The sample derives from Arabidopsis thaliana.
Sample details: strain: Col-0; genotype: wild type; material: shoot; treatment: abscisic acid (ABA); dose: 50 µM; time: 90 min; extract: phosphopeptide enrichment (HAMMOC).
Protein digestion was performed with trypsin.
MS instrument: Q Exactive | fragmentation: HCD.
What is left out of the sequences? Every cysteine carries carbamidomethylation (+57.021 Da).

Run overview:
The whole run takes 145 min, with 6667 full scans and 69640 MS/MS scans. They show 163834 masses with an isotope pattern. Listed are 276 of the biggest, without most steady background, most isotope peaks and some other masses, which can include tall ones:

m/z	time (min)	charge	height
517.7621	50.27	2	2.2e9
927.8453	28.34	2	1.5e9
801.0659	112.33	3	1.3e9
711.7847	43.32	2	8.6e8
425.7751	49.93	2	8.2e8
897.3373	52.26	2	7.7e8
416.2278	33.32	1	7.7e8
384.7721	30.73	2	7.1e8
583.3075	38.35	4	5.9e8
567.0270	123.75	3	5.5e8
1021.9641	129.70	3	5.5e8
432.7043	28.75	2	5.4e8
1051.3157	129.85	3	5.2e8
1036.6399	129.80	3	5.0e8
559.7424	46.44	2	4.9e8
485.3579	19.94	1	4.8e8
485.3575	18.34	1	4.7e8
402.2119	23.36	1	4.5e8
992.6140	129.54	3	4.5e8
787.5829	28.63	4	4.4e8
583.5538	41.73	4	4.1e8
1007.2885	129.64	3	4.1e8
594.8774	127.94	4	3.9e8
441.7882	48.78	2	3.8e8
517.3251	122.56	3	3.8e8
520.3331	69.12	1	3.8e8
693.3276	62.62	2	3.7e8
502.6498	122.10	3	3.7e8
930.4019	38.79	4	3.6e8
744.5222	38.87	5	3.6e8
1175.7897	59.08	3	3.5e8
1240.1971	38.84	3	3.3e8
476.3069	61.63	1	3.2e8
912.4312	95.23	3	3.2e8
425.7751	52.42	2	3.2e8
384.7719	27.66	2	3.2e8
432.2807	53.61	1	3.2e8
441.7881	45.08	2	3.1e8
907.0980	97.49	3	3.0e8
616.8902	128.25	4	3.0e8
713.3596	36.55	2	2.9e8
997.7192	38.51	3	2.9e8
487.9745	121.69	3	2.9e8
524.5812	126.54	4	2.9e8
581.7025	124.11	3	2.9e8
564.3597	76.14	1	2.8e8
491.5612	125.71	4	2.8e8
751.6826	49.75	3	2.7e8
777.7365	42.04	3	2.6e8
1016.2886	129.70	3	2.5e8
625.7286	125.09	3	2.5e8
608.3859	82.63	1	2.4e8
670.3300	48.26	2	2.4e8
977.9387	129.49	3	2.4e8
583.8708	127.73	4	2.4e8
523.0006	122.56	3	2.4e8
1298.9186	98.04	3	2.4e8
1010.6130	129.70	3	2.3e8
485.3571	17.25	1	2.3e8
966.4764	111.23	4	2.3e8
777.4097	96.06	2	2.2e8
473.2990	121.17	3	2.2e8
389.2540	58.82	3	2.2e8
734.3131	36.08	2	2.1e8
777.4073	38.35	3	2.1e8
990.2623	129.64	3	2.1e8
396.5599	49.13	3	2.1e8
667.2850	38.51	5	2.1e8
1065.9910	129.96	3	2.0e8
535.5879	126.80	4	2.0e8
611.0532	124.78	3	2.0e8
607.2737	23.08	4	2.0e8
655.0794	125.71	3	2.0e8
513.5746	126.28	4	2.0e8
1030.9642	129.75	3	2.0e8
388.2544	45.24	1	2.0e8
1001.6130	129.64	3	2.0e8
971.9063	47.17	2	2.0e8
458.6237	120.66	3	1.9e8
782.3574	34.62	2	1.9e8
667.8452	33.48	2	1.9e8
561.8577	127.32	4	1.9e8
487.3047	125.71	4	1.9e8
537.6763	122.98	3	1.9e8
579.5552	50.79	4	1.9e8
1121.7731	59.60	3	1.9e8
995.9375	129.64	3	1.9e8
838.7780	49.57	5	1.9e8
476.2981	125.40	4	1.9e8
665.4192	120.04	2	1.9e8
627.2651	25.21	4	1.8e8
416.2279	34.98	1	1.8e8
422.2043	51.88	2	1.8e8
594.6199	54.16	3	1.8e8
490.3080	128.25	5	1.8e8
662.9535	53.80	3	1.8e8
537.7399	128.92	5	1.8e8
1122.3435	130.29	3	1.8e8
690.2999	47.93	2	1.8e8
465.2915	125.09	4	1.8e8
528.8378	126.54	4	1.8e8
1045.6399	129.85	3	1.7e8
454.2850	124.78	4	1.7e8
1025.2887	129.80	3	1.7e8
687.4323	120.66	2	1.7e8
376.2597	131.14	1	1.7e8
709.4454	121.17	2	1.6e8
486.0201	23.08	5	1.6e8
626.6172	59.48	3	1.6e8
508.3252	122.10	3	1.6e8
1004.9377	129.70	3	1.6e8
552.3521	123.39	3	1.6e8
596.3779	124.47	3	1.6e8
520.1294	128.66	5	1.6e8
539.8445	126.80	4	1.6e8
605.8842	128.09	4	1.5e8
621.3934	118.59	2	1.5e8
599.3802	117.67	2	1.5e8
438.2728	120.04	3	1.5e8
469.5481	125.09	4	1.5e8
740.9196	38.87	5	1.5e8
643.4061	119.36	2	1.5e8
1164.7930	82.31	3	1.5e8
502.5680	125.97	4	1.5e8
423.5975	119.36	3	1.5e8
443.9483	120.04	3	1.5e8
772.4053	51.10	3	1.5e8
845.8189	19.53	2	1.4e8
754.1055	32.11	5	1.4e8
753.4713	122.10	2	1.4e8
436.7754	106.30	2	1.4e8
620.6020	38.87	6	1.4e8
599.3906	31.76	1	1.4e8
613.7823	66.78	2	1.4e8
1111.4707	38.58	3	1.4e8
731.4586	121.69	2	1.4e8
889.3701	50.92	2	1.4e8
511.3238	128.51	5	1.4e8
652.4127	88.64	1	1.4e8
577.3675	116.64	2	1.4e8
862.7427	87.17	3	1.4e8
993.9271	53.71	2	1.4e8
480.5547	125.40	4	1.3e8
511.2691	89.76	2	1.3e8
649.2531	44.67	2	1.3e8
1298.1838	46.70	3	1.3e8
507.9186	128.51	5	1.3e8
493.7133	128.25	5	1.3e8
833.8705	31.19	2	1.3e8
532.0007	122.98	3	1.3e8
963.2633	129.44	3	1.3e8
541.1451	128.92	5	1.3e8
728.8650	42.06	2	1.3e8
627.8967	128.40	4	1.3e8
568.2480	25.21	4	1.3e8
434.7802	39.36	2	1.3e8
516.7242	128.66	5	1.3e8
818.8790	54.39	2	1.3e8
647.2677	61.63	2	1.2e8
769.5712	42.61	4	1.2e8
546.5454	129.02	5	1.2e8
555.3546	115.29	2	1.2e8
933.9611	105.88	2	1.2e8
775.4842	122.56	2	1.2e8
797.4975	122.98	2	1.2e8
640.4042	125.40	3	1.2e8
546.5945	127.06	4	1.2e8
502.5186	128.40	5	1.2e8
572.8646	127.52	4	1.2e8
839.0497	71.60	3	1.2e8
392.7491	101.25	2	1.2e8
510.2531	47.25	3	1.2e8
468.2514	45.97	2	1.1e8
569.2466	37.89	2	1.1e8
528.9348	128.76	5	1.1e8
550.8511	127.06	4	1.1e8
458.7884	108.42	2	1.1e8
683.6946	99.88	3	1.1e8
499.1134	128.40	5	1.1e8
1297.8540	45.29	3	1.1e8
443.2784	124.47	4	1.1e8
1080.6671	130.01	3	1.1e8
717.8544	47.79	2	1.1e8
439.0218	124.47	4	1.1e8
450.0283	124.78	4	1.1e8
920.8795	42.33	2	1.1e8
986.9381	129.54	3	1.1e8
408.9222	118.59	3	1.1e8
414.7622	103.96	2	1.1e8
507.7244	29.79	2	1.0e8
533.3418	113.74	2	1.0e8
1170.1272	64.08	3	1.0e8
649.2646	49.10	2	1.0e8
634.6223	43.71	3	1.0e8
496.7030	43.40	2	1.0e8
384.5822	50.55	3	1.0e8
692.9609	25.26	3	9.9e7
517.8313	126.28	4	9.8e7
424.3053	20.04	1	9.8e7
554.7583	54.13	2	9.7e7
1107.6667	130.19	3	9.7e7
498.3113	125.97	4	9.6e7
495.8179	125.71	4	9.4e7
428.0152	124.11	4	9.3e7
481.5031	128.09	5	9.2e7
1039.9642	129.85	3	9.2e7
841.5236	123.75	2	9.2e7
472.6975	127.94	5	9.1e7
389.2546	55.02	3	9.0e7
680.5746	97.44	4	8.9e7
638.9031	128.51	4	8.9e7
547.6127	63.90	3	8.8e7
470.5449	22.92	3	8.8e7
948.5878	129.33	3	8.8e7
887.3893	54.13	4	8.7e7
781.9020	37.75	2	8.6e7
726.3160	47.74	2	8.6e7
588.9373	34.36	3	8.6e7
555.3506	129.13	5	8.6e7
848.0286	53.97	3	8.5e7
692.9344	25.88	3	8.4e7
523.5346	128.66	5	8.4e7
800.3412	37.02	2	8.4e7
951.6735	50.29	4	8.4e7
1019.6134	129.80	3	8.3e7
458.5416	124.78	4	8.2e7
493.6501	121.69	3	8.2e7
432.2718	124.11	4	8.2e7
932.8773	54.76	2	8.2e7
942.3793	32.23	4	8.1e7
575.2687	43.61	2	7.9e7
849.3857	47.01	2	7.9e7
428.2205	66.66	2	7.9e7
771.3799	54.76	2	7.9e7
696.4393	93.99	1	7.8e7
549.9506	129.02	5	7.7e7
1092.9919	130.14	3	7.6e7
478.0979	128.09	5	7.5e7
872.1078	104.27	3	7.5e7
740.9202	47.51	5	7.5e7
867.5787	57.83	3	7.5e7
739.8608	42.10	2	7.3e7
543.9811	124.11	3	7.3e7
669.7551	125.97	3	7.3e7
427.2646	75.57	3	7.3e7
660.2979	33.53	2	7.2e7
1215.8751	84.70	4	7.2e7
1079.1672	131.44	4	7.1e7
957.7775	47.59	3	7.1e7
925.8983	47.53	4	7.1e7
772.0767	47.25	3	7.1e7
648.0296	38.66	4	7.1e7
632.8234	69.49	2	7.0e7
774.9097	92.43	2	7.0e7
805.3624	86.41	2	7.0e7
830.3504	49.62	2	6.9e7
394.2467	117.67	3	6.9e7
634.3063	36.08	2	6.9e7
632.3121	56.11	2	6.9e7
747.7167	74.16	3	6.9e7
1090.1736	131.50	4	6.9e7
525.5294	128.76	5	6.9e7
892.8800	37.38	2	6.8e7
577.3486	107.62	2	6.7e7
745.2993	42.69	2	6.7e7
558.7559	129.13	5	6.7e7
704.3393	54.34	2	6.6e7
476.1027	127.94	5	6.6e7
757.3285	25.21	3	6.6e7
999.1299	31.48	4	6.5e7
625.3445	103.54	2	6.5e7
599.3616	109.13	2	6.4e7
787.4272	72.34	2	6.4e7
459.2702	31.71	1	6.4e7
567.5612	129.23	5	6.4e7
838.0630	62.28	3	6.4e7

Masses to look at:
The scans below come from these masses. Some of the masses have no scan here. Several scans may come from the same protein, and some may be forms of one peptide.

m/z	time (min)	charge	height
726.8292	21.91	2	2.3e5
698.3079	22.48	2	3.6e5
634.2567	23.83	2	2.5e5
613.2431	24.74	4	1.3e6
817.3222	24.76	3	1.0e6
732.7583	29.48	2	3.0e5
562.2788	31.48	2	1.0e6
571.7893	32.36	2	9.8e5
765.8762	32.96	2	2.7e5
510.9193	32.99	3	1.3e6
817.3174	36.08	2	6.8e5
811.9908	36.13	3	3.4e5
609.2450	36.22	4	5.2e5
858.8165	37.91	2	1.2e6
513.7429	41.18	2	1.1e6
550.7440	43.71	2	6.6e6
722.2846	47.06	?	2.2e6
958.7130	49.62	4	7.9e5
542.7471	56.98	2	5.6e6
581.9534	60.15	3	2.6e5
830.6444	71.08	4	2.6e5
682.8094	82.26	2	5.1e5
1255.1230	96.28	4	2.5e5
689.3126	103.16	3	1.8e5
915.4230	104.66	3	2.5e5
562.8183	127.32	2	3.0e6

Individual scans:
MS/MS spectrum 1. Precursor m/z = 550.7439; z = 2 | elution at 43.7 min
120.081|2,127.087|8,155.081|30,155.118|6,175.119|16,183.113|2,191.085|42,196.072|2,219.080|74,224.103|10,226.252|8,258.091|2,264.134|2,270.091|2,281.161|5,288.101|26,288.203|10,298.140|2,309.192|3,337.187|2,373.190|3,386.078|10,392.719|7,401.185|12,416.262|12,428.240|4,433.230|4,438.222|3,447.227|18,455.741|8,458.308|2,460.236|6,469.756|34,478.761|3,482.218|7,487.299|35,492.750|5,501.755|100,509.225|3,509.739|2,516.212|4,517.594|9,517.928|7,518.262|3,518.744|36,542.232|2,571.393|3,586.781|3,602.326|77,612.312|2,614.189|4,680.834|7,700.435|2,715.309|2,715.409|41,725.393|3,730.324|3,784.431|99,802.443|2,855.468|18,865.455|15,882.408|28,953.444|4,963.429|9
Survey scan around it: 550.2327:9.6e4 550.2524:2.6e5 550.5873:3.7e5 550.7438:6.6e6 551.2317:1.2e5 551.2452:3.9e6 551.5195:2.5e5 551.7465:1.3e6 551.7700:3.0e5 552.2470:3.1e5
Peak annotations: 175.119 [y1], 288.203 [y2], 416.262 [y3], 487.299 [y4], 602.326 [y5], 715.409 [y6], 882.408 [y7], 953.444 [y8], 219.080 [b2], 386.078 [b3], 614.189 [b5], 784.431 [y7-H3PO4], 392.719 [y7-H3PO4 2+], 855.468 [y8-H3PO4], 428.240 [y8-H3PO4 2+], 155.081 [b2-CH4SO], 288.101 [b3-H3PO4], 401.185 [b4-H3PO4], 516.212 [b5-H3PO4], 715.309 [b7-H3PO4], 191.085 [a2], 501.755 [precursor-H3PO4 2+], 518.744 [precursor-CH4SO 2+], 542.232 [precursor-NH3 2+]
Shortlist: {"M(+15.99)AS(+79.97)IDAQLR": "confident, 99%"}

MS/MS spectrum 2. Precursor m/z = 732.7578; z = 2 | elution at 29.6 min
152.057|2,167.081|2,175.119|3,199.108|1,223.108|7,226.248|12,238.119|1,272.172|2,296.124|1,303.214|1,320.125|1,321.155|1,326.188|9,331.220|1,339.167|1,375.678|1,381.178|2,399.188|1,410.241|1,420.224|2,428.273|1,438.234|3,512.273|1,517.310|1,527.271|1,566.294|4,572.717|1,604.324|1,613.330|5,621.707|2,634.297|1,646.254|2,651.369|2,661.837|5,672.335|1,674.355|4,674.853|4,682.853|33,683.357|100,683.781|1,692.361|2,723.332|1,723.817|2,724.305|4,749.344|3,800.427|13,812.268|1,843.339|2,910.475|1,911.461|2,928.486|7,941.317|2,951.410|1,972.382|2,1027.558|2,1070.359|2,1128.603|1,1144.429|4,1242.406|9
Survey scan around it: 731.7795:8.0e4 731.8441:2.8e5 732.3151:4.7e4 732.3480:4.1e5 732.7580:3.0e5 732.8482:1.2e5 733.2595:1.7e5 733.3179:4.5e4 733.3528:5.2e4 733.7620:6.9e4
Peak annotations: 223.108 [y2], 812.268 [b6], 941.317 [b7], 1070.359 [b8], 1242.406 [b10], 621.707 [b10 2+], 320.125 [y3-H2O], 843.339 [b7-H3PO4], 972.382 [b8-H3PO4], 1144.429 [b10-H3PO4], 572.717 [b10-H3PO4 2+], 646.254 [b11-H3PO4 2+]
Shortlist: {"KEES(+79.97)EEEEGDFG": "fairly confident, 90%"}

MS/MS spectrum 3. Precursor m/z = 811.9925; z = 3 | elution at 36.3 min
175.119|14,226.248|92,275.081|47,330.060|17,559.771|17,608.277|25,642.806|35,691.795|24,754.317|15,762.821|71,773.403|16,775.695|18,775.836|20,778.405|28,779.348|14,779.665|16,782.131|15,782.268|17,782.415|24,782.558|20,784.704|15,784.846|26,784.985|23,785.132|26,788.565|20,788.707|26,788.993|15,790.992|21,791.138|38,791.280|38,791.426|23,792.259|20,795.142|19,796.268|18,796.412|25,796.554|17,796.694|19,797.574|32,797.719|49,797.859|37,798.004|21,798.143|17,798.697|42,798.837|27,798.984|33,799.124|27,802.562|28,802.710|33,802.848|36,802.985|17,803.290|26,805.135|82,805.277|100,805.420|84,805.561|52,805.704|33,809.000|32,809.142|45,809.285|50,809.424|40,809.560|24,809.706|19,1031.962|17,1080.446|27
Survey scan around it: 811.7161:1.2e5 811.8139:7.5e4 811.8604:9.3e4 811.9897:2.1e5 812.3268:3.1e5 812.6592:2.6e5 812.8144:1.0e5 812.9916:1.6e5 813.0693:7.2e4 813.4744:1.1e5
Peak annotations: 175.119 [y1], 779.348 [y7], 559.771 [y10 2+], 691.795 [y12 2+], 1080.446 [y19 2+], 275.081 [b2], 642.806 [y12-H3PO4 2+]
Shortlist: {"NCSTSQQDMPS(+79.97)PIESAHHGDR": "fairly confident, 90%"}

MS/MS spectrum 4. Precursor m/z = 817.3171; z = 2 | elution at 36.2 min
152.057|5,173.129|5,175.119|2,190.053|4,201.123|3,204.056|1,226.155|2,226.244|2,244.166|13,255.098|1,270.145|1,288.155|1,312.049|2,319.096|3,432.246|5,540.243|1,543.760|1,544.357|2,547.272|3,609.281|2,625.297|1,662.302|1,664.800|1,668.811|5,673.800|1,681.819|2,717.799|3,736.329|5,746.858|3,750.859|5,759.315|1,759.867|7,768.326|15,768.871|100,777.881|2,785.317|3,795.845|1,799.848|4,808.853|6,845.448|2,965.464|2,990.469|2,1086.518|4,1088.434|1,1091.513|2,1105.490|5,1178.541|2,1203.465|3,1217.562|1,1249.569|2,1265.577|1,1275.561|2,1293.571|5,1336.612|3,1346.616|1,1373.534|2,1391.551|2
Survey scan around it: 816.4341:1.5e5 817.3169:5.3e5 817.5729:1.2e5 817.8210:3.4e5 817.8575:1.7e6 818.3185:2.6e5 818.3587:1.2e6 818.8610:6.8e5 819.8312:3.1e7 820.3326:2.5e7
Peak annotations: 175.119 [y1], 544.357 [y4], 845.448 [y7], 190.053 [b1], 319.096 [b2], 1086.518 [y10-H3PO4], 543.760 [y10-H3PO4 2+], 1217.562 [y11-H3PO4], 609.281 [y11-H3PO4 2+], 673.800 [y12-H3PO4 2+], 255.098 [b2-CH4SO], 768.326 [precursor-H3PO4 2+], 785.317 [precursor-CH4SO 2+]
Shortlist: {"(+42.01)-M(+15.99)EMGS(+79.97)DGEDQKIR": "fairly confident, 90%"}

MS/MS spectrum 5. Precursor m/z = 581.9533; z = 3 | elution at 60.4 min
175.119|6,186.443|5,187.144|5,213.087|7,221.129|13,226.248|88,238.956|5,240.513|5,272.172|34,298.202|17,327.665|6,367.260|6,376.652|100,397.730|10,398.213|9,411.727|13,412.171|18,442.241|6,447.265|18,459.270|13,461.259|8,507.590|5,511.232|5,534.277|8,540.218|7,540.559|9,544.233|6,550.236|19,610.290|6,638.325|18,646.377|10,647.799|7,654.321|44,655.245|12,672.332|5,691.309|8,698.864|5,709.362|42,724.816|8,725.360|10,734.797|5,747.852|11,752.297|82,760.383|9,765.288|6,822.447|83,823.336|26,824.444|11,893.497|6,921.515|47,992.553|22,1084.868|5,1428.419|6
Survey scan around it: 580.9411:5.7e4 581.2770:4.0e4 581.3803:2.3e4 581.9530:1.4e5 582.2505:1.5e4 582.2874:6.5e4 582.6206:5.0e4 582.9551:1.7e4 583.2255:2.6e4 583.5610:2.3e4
Peak annotations: 175.119 [y1], 272.172 [y2], 540.218 [y4], 655.245 [y5], 752.297 [y6], 376.652 [y6 2+], 823.336 [y7], 412.171 [y7 2+], 638.325 [b7], 709.362 [b8], 822.447 [b9], 411.727 [b9 2+], 921.515 [b10], 461.259 [b10 2+], 992.553 [b11], 442.241 [y4-H3PO4], 654.321 [y6-H3PO4], 327.665 [y6-H3PO4 2+], 725.360 [y7-H3PO4], 213.087 [int PD]
Shortlist: {"AASTHGIALVAPDTS(+79.97)PR": "fairly confident, 90%", "AASTHGIALVAPDT(+79.97)SPR": "doubtful, 10%"}
The peaks do not settle the modification site.

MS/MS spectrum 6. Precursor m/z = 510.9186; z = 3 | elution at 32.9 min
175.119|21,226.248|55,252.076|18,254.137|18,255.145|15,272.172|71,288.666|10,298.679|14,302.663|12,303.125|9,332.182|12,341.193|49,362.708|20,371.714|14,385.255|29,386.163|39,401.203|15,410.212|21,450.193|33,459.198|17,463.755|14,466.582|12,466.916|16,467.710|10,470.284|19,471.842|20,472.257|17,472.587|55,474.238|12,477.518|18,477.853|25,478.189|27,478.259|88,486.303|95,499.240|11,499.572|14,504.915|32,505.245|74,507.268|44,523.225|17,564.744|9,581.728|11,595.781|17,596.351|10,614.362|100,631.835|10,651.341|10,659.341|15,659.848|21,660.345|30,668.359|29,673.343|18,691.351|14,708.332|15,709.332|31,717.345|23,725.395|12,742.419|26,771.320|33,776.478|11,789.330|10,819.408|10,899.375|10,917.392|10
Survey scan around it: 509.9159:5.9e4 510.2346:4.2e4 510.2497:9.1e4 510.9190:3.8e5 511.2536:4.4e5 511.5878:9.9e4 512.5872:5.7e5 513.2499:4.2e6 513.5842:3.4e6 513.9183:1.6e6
Peak annotations: 175.119 [y1], 272.172 [y2], 385.255 [y3], 486.303 [y4], 614.362 [y5], 742.419 [y6], 371.714 [y6 2+], 463.755 [y8 2+], 595.781 [y10 2+], 717.345 [y12 2+], 341.193 [b3], 303.125 [b5 2+], 789.330 [b7], 917.392 [b8], 459.198 [b8 2+], 523.225 [b9 2+], 255.145 [y2-NH3], 596.351 [y5-H2O], 298.679 [y5-H2O 2+], 725.395 [y6-NH3], 362.708 [y6-H2O 2+], 668.359 [y12-H3PO4 2+], 507.268 [b5-H3PO4], 254.137 [b5-H3PO4 2+], 302.663 [b6-H3PO4 2+], 691.351 [b7-H3PO4], 771.320 [b7-H2O], 386.163 [b7-H2O 2+], 819.408 [b8-H3PO4], 899.375 [b8-H2O], 410.212 [b8-H3PO4 2+], 450.193 [b8-H2O 2+], 474.238 [b9-H3PO4 2+], 564.744 [b10-H2O 2+], 478.259 [precursor-H3PO4 3+], 504.915 [precursor-H2O 3+], 505.245 [precursor-NH3 3+]
Shortlist: {"PSRPS(+79.97)PSQQTIPR": "fairly confident, 90%"}

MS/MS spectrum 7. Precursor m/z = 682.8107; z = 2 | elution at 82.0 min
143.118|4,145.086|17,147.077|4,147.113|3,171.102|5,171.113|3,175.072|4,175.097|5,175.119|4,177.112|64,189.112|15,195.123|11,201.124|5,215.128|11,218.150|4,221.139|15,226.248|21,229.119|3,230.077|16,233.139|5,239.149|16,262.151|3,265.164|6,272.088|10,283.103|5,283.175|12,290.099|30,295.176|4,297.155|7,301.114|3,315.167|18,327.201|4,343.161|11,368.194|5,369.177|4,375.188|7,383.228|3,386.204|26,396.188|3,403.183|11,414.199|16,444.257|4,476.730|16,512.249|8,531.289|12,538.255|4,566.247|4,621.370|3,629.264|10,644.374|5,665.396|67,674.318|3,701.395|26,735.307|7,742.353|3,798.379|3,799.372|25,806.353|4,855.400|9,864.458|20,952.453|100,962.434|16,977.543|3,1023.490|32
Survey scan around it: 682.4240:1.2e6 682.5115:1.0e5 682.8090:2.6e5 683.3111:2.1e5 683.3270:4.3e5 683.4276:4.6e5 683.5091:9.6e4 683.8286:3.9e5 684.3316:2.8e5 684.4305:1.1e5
Peak annotations: 175.119 [y1], 262.151 [y2], 629.264 [y5], 742.353 [y6], 799.372 [y7], 962.434 [y8], 175.072 [b2], 290.099 [b3], 403.183 [b4], 566.247 [b5], 444.257 [y4-H3PO4], 531.289 [y5-H3PO4], 644.374 [y6-H3PO4], 701.395 [y7-H3PO4], 864.458 [y8-H3PO4], 977.543 [y9-H3PO4], 272.088 [b3-H2O], 147.077 [a2], 375.188 [a4], 538.255 [a5]
Shortlist: {"SSDLYGLSLS(+79.97)SR": "leaning, 75%", "SSDLYGLS(+79.97)LSSR": "doubtful, 15%", "SSDLYGLSLSS(+79.97)R": "doubtful, 10%"}
The peaks do not settle the modification site.

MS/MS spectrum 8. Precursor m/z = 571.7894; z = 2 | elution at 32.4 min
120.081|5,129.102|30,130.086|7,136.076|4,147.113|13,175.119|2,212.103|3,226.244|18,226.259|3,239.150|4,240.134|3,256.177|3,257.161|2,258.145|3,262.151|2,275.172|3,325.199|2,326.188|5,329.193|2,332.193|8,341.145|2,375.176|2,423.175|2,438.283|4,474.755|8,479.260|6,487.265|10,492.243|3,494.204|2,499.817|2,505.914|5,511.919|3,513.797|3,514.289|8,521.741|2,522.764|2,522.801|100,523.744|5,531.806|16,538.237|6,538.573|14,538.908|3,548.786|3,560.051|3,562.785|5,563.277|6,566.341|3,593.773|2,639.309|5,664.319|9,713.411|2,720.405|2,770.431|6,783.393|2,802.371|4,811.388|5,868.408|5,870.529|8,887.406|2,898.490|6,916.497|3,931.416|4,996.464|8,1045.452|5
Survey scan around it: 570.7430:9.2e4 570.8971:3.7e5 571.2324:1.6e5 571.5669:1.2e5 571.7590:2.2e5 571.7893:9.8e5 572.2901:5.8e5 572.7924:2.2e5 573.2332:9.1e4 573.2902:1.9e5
Peak annotations: 147.113 [y1], 275.172 [y2], 332.193 [y3], 479.260 [y4], 240.134 [y4 2+], 720.405 [y6], 887.406 [y7], 256.177 [b2], 423.175 [b3], 664.319 [b5], 811.388 [b6], 868.408 [b7], 996.464 [b8], 129.102 [y1-H2O], 130.086 [y1-NH3], 257.161 [y2-H2O], 258.145 [y2-NH3], 239.150 [b2-NH3], 325.199 [b3-H3PO4], 438.283 [b4-H3PO4], 566.341 [b5-H3PO4], 713.411 [b6-H3PO4], 770.431 [b7-H3PO4], 898.490 [b8-H3PO4], 783.393 [a6], 522.801 [precursor-H3PO4 2+], 562.785 [precursor-H2O 2+], 563.277 [precursor-NH3 2+], 120.081 [imm F]
Shortlist: {"VRS(+79.97)IQFGQK": "confident, 99%"}

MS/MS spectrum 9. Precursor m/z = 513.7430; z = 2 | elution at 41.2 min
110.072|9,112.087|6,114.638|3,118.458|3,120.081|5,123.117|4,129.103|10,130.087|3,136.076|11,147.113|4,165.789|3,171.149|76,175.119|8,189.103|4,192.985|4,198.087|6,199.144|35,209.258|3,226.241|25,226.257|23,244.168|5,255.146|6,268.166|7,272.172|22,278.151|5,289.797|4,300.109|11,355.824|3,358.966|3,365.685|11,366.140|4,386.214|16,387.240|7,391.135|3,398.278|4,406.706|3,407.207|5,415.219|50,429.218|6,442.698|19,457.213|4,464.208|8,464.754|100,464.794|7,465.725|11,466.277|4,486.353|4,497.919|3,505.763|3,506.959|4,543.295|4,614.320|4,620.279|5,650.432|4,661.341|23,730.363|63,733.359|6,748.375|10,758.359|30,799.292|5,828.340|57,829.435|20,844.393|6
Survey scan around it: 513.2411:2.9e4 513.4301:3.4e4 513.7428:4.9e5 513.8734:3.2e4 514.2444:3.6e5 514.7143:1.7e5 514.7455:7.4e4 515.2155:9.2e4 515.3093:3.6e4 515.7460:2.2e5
Peak annotations: 175.119 [y1], 272.172 [y2], 386.214 [y3], 661.341 [y5], 828.340 [y6], 464.208 [y7 2+], 199.144 [b2], 366.140 [b3], 255.146 [y2-NH3], 730.363 [y6-H3PO4], 365.685 [y6-H3PO4 2+], 829.435 [y7-H3PO4], 415.219 [y7-H3PO4 2+], 268.166 [b3-H3PO4], 543.295 [b5-H3PO4], 171.149 [a2], 464.754 [precursor-H3PO4 2+], 112.087 [imm R-NH3], 120.081 [imm F]
Shortlist: {"VVS(+79.97)FQNPR": "confident, 99%"}

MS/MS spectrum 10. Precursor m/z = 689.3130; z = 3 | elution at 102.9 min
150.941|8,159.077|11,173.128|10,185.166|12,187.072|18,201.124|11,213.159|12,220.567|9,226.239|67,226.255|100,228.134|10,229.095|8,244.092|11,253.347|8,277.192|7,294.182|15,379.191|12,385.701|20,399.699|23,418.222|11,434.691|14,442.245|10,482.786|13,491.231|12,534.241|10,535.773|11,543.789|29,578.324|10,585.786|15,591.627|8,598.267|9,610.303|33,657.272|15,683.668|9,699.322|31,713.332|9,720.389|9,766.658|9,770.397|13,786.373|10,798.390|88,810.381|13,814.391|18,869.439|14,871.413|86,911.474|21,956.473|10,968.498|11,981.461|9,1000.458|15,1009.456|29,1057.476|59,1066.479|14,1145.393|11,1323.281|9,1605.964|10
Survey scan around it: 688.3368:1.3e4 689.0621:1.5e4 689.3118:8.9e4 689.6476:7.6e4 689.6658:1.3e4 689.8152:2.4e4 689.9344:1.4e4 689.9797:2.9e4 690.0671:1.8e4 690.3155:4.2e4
Peak annotations: 294.182 [y2], 610.303 [y5], 379.191 [y6 2+], 814.391 [y7], 871.413 [y8], 1000.458 [y9], 1057.476 [y10], 585.786 [y11 2+], 418.222 [b3], 1009.456 [b8], 1066.479 [b9], 598.267 [b10 2+], 699.322 [b6-H3PO4], 798.390 [b7-H3PO4], 399.699 [b7-H3PO4 2+], 911.474 [b8-H3PO4], 968.498 [b9-H3PO4], 981.461 [a8], 159.077 [int GE-CO], 185.166 [int VI-CO], 187.072 [int GE], 213.159 [int VI], 244.092 [int GEG]
Shortlist: {"NFRPDS(+79.97)VIGEGGFGCVFK": "fairly confident, 85%", "NFRPDS(+79.97)VLGEGGFGCVFK": "doubtful, 15%"}
I/L variants: identical fragment masses.

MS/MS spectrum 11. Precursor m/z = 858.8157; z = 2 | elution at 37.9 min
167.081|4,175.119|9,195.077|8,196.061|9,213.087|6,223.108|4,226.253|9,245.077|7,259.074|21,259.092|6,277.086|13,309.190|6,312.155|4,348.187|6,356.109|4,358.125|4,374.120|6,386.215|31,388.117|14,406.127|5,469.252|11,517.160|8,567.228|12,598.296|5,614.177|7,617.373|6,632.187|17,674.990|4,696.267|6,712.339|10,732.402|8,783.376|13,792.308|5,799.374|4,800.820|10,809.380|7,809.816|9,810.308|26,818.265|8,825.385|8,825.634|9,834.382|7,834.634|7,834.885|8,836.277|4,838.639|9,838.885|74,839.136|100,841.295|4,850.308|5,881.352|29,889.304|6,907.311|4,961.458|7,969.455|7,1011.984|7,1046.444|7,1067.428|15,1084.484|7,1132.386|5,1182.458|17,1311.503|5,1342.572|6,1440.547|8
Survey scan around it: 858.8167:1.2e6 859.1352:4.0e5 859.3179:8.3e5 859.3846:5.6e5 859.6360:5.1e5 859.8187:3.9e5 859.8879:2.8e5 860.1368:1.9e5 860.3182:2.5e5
Peak annotations: 175.119 [y1], 386.215 [y3], 567.228 [y4], 696.267 [y5], 810.308 [y6], 881.352 [y7], 1067.428 [y8], 1182.458 [y9], 1311.503 [y10], 1440.547 [y11], 277.086 [b2], 406.127 [b3], 836.277 [b6], 907.311 [b7], 469.252 [y4-H3PO4], 598.296 [y5-H3PO4], 712.339 [y6-H3PO4], 792.308 [y6-H2O], 783.376 [y7-H3PO4], 969.455 [y8-H3PO4], 1084.484 [y9-H3PO4], 1342.572 [y11-H3PO4], 213.087 [b2-CH4SO], 259.074 [b2-H2O], 388.117 [b3-H2O], 517.160 [b4-H2O], 632.187 [b5-H2O], 818.265 [b6-H2O], 889.304 [b7-H2O], 1132.386 [b9-H2O], 850.308 [precursor-NH3 2+], 245.077 [int ED], 259.092 [int EE], 356.109 [int EED-H2O], 374.120 [int EED]
Shortlist: {"EM(+15.99)EEDWANET(+79.97)PNR": "confident, 99%"}

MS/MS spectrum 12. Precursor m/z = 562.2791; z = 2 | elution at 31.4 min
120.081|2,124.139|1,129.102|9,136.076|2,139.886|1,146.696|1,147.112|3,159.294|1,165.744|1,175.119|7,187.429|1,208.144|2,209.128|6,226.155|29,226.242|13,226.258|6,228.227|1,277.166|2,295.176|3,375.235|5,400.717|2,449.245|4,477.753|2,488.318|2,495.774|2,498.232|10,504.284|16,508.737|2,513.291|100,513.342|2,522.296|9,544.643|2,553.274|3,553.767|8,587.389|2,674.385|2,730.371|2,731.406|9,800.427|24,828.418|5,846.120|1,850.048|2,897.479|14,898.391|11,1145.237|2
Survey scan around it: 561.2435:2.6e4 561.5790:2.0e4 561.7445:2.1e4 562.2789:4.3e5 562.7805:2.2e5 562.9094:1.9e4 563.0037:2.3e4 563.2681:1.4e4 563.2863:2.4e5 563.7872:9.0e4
Peak annotations: 175.119 [y1], 375.235 [y3], 674.385 [y6], 731.406 [y7], 498.232 [y9 2+], 226.155 [b2], 800.427 [y8-H3PO4], 400.717 [y8-H3PO4 2+], 897.479 [y9-H3PO4], 449.245 [y9-H3PO4 2+], 208.144 [b2-H2O], 209.128 [b2-NH3], 295.176 [b3-H3PO4], 513.291 [precursor-H3PO4 2+], 553.274 [precursor-H2O 2+], 553.767 [precursor-NH3 2+]
Shortlist: {"KPS(+79.97)GGIESLR": "confident, 99%"}

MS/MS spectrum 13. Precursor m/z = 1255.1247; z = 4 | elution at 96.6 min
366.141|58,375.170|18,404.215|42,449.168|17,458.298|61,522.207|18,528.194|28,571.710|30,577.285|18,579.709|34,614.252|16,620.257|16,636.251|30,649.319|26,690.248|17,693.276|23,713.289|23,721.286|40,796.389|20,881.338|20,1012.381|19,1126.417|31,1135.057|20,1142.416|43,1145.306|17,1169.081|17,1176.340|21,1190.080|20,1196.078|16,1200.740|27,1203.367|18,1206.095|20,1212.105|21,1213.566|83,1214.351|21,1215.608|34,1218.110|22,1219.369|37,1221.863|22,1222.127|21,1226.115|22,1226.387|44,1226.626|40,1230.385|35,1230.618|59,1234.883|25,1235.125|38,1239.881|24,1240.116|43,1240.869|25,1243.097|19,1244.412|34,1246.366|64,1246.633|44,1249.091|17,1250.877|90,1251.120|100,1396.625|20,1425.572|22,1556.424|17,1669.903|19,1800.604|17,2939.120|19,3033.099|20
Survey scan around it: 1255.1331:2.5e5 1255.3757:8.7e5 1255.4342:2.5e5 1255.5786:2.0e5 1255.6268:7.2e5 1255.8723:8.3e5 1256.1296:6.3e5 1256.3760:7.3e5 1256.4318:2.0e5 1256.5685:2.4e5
Peak annotations: no assignments
Shortlist: none found

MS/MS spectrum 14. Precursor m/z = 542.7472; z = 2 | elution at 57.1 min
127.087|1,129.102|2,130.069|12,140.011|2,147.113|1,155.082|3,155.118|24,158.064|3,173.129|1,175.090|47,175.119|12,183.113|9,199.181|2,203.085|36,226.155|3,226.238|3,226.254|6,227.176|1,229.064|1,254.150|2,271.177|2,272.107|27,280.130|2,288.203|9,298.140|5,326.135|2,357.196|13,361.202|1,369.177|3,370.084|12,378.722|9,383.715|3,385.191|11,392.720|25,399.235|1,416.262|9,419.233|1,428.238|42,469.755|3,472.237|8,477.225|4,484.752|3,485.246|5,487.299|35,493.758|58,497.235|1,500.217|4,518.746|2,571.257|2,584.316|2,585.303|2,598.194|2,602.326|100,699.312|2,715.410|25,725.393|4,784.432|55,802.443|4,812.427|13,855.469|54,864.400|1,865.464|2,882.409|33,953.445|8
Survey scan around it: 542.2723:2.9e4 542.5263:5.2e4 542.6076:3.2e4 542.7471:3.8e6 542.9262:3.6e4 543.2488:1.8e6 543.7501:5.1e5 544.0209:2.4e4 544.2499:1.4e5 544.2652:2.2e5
Compared with scan 1, this peptide measures about 15.99 Da lighter. The peaks in common include that scan's y1, y2, y3, y4, y5, y6, y7 and y8. Moved by the same mass: that scan's b2 to 203.085, b3 to 370.084, b5 to 598.194.
Peak annotations: 175.119 [y1], 288.203 [y2], 416.262 [y3], 487.299 [y4], 602.326 [y5], 715.410 [y6], 882.409 [y7], 953.445 [y8], 477.225 [y8 2+], 203.085 [b2], 370.084 [b3], 598.194 [b5], 271.177 [y2-NH3], 399.235 [y3-NH3], 584.316 [y5-H2O], 585.303 [y5-NH3], 784.432 [y7-H3PO4], 864.400 [y7-H2O], 392.720 [y7-H3PO4 2+], 855.469 [y8-H3PO4], 428.238 [y8-H3PO4 2+], 272.107 [b3-H3PO4], 385.191 [b4-H3PO4], 500.217 [b5-H3PO4], 571.257 [b6-H3PO4], 699.312 [b7-H3PO4], 175.090 [a2], 493.758 [precursor-H3PO4 2+]
Shortlist: {"MAS(+79.97)IDAQLR": "confident, 99%"}

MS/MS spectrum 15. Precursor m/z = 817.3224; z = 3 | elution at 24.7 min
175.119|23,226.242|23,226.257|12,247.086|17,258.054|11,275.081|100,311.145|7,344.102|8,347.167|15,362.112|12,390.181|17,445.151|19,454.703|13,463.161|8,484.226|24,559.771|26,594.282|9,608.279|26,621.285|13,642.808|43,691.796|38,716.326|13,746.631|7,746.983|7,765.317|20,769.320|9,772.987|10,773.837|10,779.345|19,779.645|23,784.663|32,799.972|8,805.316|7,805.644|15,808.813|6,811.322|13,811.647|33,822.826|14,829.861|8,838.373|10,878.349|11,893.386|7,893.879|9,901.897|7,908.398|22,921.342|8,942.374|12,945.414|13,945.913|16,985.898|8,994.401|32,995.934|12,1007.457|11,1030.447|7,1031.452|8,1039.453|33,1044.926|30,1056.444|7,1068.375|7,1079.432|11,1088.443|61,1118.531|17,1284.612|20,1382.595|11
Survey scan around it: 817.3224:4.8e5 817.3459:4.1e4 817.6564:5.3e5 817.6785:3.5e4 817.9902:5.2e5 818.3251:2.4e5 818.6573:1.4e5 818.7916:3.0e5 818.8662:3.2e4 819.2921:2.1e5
Relative to scan 3, this peptide measures about 15.99 Da heavier. The peaks in common include scan 3's b2, y1, y10 2+ and y12 2+. Shifted by that mass, divided by the ion's charge: scan 3's y19 2+ to 1088.443.
Peak annotations: 175.119 [y1], 347.167 [y3], 484.226 [y4], 621.285 [y5], 311.145 [y5 2+], 390.181 [y7 2+], 908.398 [y8], 454.703 [y8 2+], 1118.531 [y10], 559.771 [y10 2+], 1382.595 [y12], 691.796 [y12 2+], 765.317 [y13 2+], 822.826 [y14 2+], 994.401 [y17 2+], 1044.926 [y18 2+], 1088.443 [y19 2+], 275.081 [b2], 362.112 [b3], 463.161 [b4], 921.342 [b8], 1068.375 [b9], 594.282 [y11-H3PO4 2+], 1284.612 [y12-H3PO4], 642.808 [y12-H3PO4 2+], 716.326 [y13-H3PO4 2+], 773.837 [y14-H3PO4 2+], 878.349 [y15-NH3 2+], 901.897 [y16-H3PO4 2+], 942.374 [y16-NH3 2+], 945.414 [y17-H3PO4 2+], 985.898 [y17-NH3 2+], 995.934 [y18-H3PO4 2+], 1039.453 [y19-H3PO4 2+], 1056.444 [y19-CH4SO 2+], 1079.432 [y19-H2O 2+], 258.054 [b2-NH3], 344.102 [b3-H2O], 445.151 [b4-H2O], 247.086 [a2], 784.663 [precursor-H3PO4 3+], 811.322 [precursor-H2O 3+], 811.647 [precursor-NH3 3+], 945.913 [y17-H3PO4 2+ M+1]
Shortlist: {"NCSTSQQDM(+15.99)PS(+79.97)PIESAHHGDR": "confident, 99%"}

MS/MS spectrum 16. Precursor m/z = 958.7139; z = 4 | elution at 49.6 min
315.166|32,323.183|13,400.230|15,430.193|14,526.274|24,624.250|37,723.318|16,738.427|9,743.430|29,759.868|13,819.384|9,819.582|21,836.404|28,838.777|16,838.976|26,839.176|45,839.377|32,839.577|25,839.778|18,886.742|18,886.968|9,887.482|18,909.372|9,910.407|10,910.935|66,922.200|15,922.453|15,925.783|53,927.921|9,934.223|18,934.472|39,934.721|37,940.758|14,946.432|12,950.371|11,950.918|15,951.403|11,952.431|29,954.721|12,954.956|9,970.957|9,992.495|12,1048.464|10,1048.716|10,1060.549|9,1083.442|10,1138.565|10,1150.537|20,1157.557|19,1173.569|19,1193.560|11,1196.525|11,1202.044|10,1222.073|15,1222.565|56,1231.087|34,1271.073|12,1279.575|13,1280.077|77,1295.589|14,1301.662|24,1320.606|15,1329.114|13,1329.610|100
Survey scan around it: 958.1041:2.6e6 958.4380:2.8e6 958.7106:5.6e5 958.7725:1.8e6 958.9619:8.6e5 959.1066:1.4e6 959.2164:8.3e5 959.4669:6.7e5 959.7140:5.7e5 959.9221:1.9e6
Peak annotations: 1301.662 [y13], 1157.557 [y24 2+], 1193.560 [y36 3+], 759.868 [b14 2+], 1202.044 [b24 2+], 323.183 [b3-H3PO4], 934.223 [precursor-H3PO4 4+], 934.472 [precursor-H3PO4 4+ M+1], 934.721 [precursor-H3PO4 4+ M+2]
Shortlist: {"RPS(+79.97)PAKDASVETAKPDAAASGEGEKPVAVTEAEGTKAE": "tentative, 50%", "RPSPAKDAS(+79.97)VETAKPDAAASGEGEKPVAVTEAEGTKAE": "doubtful, 5%"}
The peaks do not settle the modification site.

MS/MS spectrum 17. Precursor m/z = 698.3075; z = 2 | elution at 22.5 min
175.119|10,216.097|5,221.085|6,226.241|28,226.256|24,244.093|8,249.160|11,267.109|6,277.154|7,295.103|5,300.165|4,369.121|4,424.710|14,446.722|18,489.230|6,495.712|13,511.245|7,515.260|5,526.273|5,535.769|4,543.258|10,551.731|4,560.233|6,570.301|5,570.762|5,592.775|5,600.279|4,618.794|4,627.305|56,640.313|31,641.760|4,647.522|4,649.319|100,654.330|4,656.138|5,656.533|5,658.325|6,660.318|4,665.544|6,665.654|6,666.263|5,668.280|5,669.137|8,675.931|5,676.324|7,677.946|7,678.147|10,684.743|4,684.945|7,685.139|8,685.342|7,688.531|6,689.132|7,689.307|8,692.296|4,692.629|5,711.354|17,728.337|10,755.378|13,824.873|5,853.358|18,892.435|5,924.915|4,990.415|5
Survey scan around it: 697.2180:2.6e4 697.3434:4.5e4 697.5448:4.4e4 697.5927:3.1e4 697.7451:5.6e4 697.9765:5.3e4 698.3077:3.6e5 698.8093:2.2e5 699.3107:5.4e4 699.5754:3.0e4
Peak annotations: 175.119 [y1], 668.280 [y5], 853.358 [y8], 990.415 [y9], 495.712 [y9 2+], 560.233 [y10 2+], 641.760 [y11 2+], 277.154 [b2], 543.258 [b4], 600.279 [b5], 728.337 [b7], 570.301 [y5-H3PO4], 755.378 [y8-H3PO4], 892.435 [y9-H3PO4], 446.722 [y9-H3PO4 2+], 511.245 [y10-H3PO4 2+], 592.775 [y11-H3PO4 2+], 249.160 [a2], 515.260 [a4], 649.319 [precursor-H3PO4 2+], 689.307 [precursor-H2O 2+], 267.109 [int EH]
Shortlist: {"LYEHGGAPNT(+79.97)TR": "tentative, 50%", "LYEHGGAPNTT(+79.97)R": "tentative, 45%"}
The peaks do not settle the modification site.

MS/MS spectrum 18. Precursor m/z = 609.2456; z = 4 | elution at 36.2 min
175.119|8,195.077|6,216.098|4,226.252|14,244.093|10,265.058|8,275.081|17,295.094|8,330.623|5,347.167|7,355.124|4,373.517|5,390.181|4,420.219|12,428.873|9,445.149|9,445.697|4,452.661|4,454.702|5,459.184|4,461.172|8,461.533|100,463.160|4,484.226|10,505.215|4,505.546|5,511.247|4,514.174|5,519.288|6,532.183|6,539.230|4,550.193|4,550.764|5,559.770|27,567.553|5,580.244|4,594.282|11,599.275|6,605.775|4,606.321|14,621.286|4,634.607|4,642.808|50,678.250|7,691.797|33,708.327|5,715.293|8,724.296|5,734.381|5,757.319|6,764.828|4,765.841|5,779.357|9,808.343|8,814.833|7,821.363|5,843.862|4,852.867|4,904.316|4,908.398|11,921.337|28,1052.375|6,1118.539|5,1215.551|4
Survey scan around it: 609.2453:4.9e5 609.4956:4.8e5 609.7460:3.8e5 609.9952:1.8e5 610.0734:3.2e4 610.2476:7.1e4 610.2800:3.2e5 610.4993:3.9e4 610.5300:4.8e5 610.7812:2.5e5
The same neutral mass as scan 3, at another charge and at about the same time. Recurring here: scan 3's b2, y1, y7, y10 2+ and y12 2+.
Peak annotations: 175.119 [y1], 347.167 [y3], 484.226 [y4], 621.286 [y5], 779.357 [y7], 390.181 [y7 2+], 908.398 [y8], 454.702 [y8 2+], 511.247 [y9 2+], 1118.539 [y10], 559.770 [y10 2+], 373.517 [y10 3+], 691.797 [y12 2+], 461.533 [y12 3+], 757.319 [y13 2+], 505.215 [y13 3+], 814.833 [y14 2+], 275.081 [b2], 463.160 [b4], 550.193 [b5], 678.250 [b6], 921.337 [b8], 1052.375 [b9], 445.697 [y8-H2O 2+], 550.764 [y10-H2O 2+], 594.282 [y11-H3PO4 2+], 642.808 [y12-H3PO4 2+], 708.327 [y13-H3PO4 2+], 765.841 [y14-H3PO4 2+], 445.149 [b4-H2O], 532.183 [b5-H2O], 904.316 [b8-NH3], 216.098 [int SQ], 244.093 [int QD], 265.058 [int PS(+79.97)], 459.184 [int SQQD], 505.546 [y13 3+ M+1]
Shortlist: {"NCSTSQQDMPS(+79.97)PIESAHHGDR": "confident, 99%"}

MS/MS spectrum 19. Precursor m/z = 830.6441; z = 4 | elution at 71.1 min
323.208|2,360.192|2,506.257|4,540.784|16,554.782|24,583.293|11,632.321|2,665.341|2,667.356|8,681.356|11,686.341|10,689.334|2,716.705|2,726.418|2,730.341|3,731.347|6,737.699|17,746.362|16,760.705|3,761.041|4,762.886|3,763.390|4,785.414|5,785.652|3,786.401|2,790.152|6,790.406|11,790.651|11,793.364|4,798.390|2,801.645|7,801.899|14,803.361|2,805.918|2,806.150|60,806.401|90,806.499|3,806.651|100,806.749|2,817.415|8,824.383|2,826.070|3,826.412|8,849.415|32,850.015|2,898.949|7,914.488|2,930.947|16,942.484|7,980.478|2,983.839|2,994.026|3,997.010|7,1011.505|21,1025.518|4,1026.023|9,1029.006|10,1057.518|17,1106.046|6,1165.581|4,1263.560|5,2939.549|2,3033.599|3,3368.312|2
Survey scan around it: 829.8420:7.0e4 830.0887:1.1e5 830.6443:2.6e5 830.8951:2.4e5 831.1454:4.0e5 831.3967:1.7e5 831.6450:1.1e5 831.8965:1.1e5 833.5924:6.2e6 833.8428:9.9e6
Peak annotations: no assignments
Shortlist: none found

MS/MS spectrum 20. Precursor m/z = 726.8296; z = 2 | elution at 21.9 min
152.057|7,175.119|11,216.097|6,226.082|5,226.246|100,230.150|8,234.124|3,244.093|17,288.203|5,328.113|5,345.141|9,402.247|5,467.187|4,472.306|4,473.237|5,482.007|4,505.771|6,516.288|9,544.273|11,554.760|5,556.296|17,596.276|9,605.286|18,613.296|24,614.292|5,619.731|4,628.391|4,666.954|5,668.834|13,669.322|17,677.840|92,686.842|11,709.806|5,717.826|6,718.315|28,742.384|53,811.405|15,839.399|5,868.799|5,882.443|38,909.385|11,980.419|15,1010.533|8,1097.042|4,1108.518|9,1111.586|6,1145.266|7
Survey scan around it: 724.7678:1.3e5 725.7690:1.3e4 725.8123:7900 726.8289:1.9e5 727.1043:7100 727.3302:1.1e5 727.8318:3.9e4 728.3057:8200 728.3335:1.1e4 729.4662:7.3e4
Peak annotations: 175.119 [y1], 288.203 [y2], 402.247 [y3], 516.288 [y4], 742.384 [y6], 909.385 [y7], 980.419 [y8], 1108.518 [y9], 554.760 [y9 2+], 605.286 [y10 2+], 244.093 [b2], 345.141 [b3], 473.237 [b4], 544.273 [b5], 811.405 [y7-H3PO4], 882.443 [y8-H3PO4], 1010.533 [y9-H3PO4], 505.771 [y9-H3PO4 2+], 1111.586 [y10-H3PO4], 556.296 [y10-H3PO4 2+], 596.276 [y10-H2O 2+], 226.082 [b2-H2O], 328.113 [b3-NH3], 613.296 [b6-H3PO4], 216.097 [a2], 677.840 [precursor-H3PO4 2+], 717.826 [precursor-H2O 2+], 718.315 [precursor-NH3 2+], 230.150 [int TK]
Shortlist: {"NETKAS(+79.97)PENNLR": "confident, 99%"}

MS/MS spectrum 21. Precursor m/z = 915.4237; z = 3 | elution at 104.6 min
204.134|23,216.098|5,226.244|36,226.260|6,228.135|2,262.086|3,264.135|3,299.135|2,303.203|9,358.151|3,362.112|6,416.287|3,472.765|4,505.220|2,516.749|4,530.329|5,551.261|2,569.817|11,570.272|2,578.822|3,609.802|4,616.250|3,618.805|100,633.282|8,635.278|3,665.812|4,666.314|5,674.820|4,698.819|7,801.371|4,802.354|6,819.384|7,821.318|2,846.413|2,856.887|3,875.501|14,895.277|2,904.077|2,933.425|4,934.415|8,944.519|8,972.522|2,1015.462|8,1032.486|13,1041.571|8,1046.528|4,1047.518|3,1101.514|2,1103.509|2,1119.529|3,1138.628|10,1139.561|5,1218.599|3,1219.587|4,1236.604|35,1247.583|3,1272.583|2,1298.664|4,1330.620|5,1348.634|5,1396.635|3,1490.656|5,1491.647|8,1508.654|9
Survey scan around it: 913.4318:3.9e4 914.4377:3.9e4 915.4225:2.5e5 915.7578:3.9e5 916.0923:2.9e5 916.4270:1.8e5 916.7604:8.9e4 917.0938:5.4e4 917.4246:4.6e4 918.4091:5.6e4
Peak annotations: 204.134 [y2], 303.203 [y3], 416.287 [y4], 530.329 [y5], 875.501 [y8], 1139.561 [y10], 570.272 [y10 2+], 1236.604 [y11], 618.805 [y11 2+], 1396.635 [y12], 698.819 [y12 2+], 856.887 [y15 2+], 358.151 [b3], 505.220 [b4], 633.282 [b5], 819.384 [b7], 933.425 [b8], 1032.486 [b9], 1119.529 [b10], 1247.583 [b11], 1348.634 [b12], 1508.654 [b13], 944.519 [y9-H3PO4], 472.765 [y9-H3PO4 2+], 1041.571 [y10-H3PO4], 1138.628 [y11-H3PO4], 1218.599 [y11-H2O], 1219.587 [y11-NH3], 569.817 [y11-H3PO4 2+], 609.802 [y11-H2O 2+], 1298.664 [y12-H3PO4], 616.250 [b5-NH3], 801.371 [b7-H2O], 802.354 [b7-NH3], 1015.462 [b9-NH3], 1101.514 [b10-H2O], 1330.620 [b12-H2O], 1490.656 [b13-H2O], 1491.647 [b13-NH3], 216.098 [int QS], 228.135 [int NL], 262.086 [int TC], 362.112 [int PPS(+79.97)]
Shortlist: {"WGNFQSVNVSQTCPPS(+79.97)PTFNLVGK": "confident, 99%"}

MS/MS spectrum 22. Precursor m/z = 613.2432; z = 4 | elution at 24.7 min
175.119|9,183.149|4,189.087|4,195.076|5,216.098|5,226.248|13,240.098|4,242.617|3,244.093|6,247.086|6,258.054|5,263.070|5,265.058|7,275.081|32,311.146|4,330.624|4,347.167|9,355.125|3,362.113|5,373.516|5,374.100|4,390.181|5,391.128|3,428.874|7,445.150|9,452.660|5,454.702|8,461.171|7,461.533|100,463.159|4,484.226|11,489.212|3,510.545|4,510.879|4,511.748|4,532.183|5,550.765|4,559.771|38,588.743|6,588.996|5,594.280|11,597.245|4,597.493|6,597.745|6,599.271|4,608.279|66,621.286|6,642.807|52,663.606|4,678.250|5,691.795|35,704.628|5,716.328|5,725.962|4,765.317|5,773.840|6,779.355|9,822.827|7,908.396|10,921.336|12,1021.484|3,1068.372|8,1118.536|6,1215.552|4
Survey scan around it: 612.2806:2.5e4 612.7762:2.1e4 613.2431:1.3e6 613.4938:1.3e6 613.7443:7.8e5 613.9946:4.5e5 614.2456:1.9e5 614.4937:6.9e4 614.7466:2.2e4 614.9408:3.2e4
The same neutral mass as scan 15, in a different charge state and at about the same time. The peaks in common include that scan's y7 2+, y8, y8 2+, y10, y10 2+, y12 2+, y13 2+ and y14 2+.
Peak annotations: 175.119 [y1], 347.167 [y3], 484.226 [y4], 242.617 [y4 2+], 621.286 [y5], 311.146 [y5 2+], 779.355 [y7], 390.181 [y7 2+], 908.396 [y8], 454.702 [y8 2+], 1021.484 [y9], 1118.536 [y10], 559.771 [y10 2+], 373.516 [y10 3+], 691.795 [y12 2+], 461.533 [y12 3+], 765.317 [y13 2+], 510.545 [y13 3+], 822.827 [y14 2+], 725.962 [y19 3+], 275.081 [b2], 362.113 [b3], 463.159 [b4], 678.250 [b6], 921.336 [b8], 1068.372 [b9], 550.765 [y10-H2O 2+], 594.280 [y11-H3PO4 2+], 642.807 [y12-H3PO4 2+], 716.328 [y13-H3PO4 2+], 773.840 [y14-H3PO4 2+], 258.054 [b2-NH3], 445.150 [b4-H2O], 532.183 [b5-H2O], 247.086 [a2], 588.743 [precursor-H3PO4 4+], 597.245 [precursor-CH4SO 4+], 189.087 [int ST], 216.098 [int SQ], 244.093 [int QD], 263.070 [int DM(+15.99)], 265.058 [int PS(+79.97)], 391.128 [int QDM(+15.99)], 510.879 [y13 3+ M+1], 588.996 [precursor-H3PO4 4+ M+1], 597.493 [precursor-CH4SO 4+ M+1], 597.745 [precursor-CH4SO 4+ M+2]
Shortlist: {"NCSTSQQDM(+15.99)PS(+79.97)PIESAHHGDR": "confident, 99%"}

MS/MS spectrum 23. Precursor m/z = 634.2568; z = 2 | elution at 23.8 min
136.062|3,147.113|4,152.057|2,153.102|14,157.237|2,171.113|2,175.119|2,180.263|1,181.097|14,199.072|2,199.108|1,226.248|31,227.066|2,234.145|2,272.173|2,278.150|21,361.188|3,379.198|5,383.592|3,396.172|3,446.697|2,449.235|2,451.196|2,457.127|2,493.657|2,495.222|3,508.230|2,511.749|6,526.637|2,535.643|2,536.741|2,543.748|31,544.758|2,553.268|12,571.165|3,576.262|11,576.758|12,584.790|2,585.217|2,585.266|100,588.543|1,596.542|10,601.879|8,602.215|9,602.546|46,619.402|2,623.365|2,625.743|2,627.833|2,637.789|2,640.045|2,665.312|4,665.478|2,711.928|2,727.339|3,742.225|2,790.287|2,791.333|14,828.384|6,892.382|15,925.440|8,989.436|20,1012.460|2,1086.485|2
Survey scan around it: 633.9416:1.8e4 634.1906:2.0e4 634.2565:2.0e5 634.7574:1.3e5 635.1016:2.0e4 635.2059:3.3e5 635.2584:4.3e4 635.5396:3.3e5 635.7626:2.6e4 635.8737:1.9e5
Peak annotations: 175.119 [y1], 451.196 [y3], 791.333 [y6], 396.172 [y6 2+], 892.382 [y7], 446.697 [y7 2+], 989.436 [y8], 495.222 [y8 2+], 1086.485 [y9], 543.748 [y9 2+], 727.339 [y6-CH4SO], 828.384 [y7-CH4SO], 925.440 [y8-CH4SO], 511.749 [y9-CH4SO 2+], 181.097 [b2-H3PO4], 278.150 [b3-H3PO4], 379.198 [b4-H3PO4], 585.266 [precursor-H3PO4 2+], 625.743 [precursor-NH3 2+], 171.113 [int PT-CO], 199.108 [int PT]
Shortlist: {"T(+79.97)PPTPQDEM(+15.99)R": "confident, 99%"}

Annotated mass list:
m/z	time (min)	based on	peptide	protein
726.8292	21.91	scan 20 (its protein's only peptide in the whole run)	NETKAS(+79.97)PENNLR	non-specific serine/threonine protein kinase (A0A654FAP6) (rests on one peptide)
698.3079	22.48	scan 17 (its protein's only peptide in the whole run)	LYEHGGAPNT(+79.97)TR (site uncertain)	LECRKS1 (rests on one peptide)
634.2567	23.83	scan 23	T(+79.97)PPTPQDEM(+15.99)R	PPC3 (or a close relative)
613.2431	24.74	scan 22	NCSTSQQDM(+15.99)PS(+79.97)PIESAHHGDR	RLT1
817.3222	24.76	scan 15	NCSTSQQDM(+15.99)PS(+79.97)PIESAHHGDR	RLT1
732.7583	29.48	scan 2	KEES(+79.97)EEEEGDFG	RPP3B (or a close relative)
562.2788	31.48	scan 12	KPS(+79.97)GGIESLR	PPC3 (or a close relative)
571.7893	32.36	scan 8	VRS(+79.97)IQFGQK	RPS4A (or a close relative)
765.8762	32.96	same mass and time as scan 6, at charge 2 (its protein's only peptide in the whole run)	PSRPS(+79.97)PSQQTIPR	MED26C (rests on one peptide)
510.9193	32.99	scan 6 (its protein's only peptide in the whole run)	PSRPS(+79.97)PSQQTIPR	MED26C (rests on one peptide)
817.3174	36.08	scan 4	(+42.01)-M(+15.99)EMGS(+79.97)DGEDQKIR	RLT1
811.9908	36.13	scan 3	NCSTSQQDMPS(+79.97)PIESAHHGDR	RLT1
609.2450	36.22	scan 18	NCSTSQQDMPS(+79.97)PIESAHHGDR	RLT1
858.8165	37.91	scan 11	EM(+15.99)EEDWANET(+79.97)PNR	RLT1
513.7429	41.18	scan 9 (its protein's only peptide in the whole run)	VVS(+79.97)FQNPR	BOR3 (rests on one peptide)
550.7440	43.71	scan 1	M(+15.99)AS(+79.97)IDAQLR	PPC3 (or a close relative)
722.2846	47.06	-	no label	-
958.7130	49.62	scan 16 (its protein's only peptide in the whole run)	RPS(+79.97)PAKDASVETAKPDAAASGEGEKPVAVTEAEGTKAE (only a guess)	At2g20760, if the peptide is right (rests on one peptide)
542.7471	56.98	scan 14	MAS(+79.97)IDAQLR	PPC3 (or a close relative)
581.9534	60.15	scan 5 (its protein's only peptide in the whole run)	AASTHGIALVAPDTS(+79.97)PR (site uncertain)	SFGH (rests on one peptide)
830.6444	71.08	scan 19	no label	-
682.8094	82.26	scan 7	SSDLYGLSLS(+79.97)SR (site uncertain)	BIK1
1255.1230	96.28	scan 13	no label	-
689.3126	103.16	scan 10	NFRPDS(+79.97)VIGEGGFGCVFK	BIK1 (or a close relative)
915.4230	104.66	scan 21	WGNFQSVNVSQTCPPS(+79.97)PTFNLVGK	BEH1
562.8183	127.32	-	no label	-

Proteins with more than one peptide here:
- Scans 1, 12, 14 and 23: 3 peptides of Phosphoenolpyruvate carboxylase 3 (PPC3, Q84VW9). These scans cover residues 9-17, 229-238 and 761-770 of its 968 residues. Each could also come from a close relative.
- Scans 3, 4, 11, 15, 18 and 22: 3 peptides of Homeobox-DDT domain protein RLT1 (RLT1, F4HY56). These scans cover residues 1-13, 311-331 and 1592-1604 of its 1705 residues.
- Scans 7 and 10: 2 peptides of Serine/threonine-protein kinase BIK1 (BIK1, O48814). These scans cover residues 19-30 and 66-83 of its 395 residues. 1 of the peptides could also come from a close relative.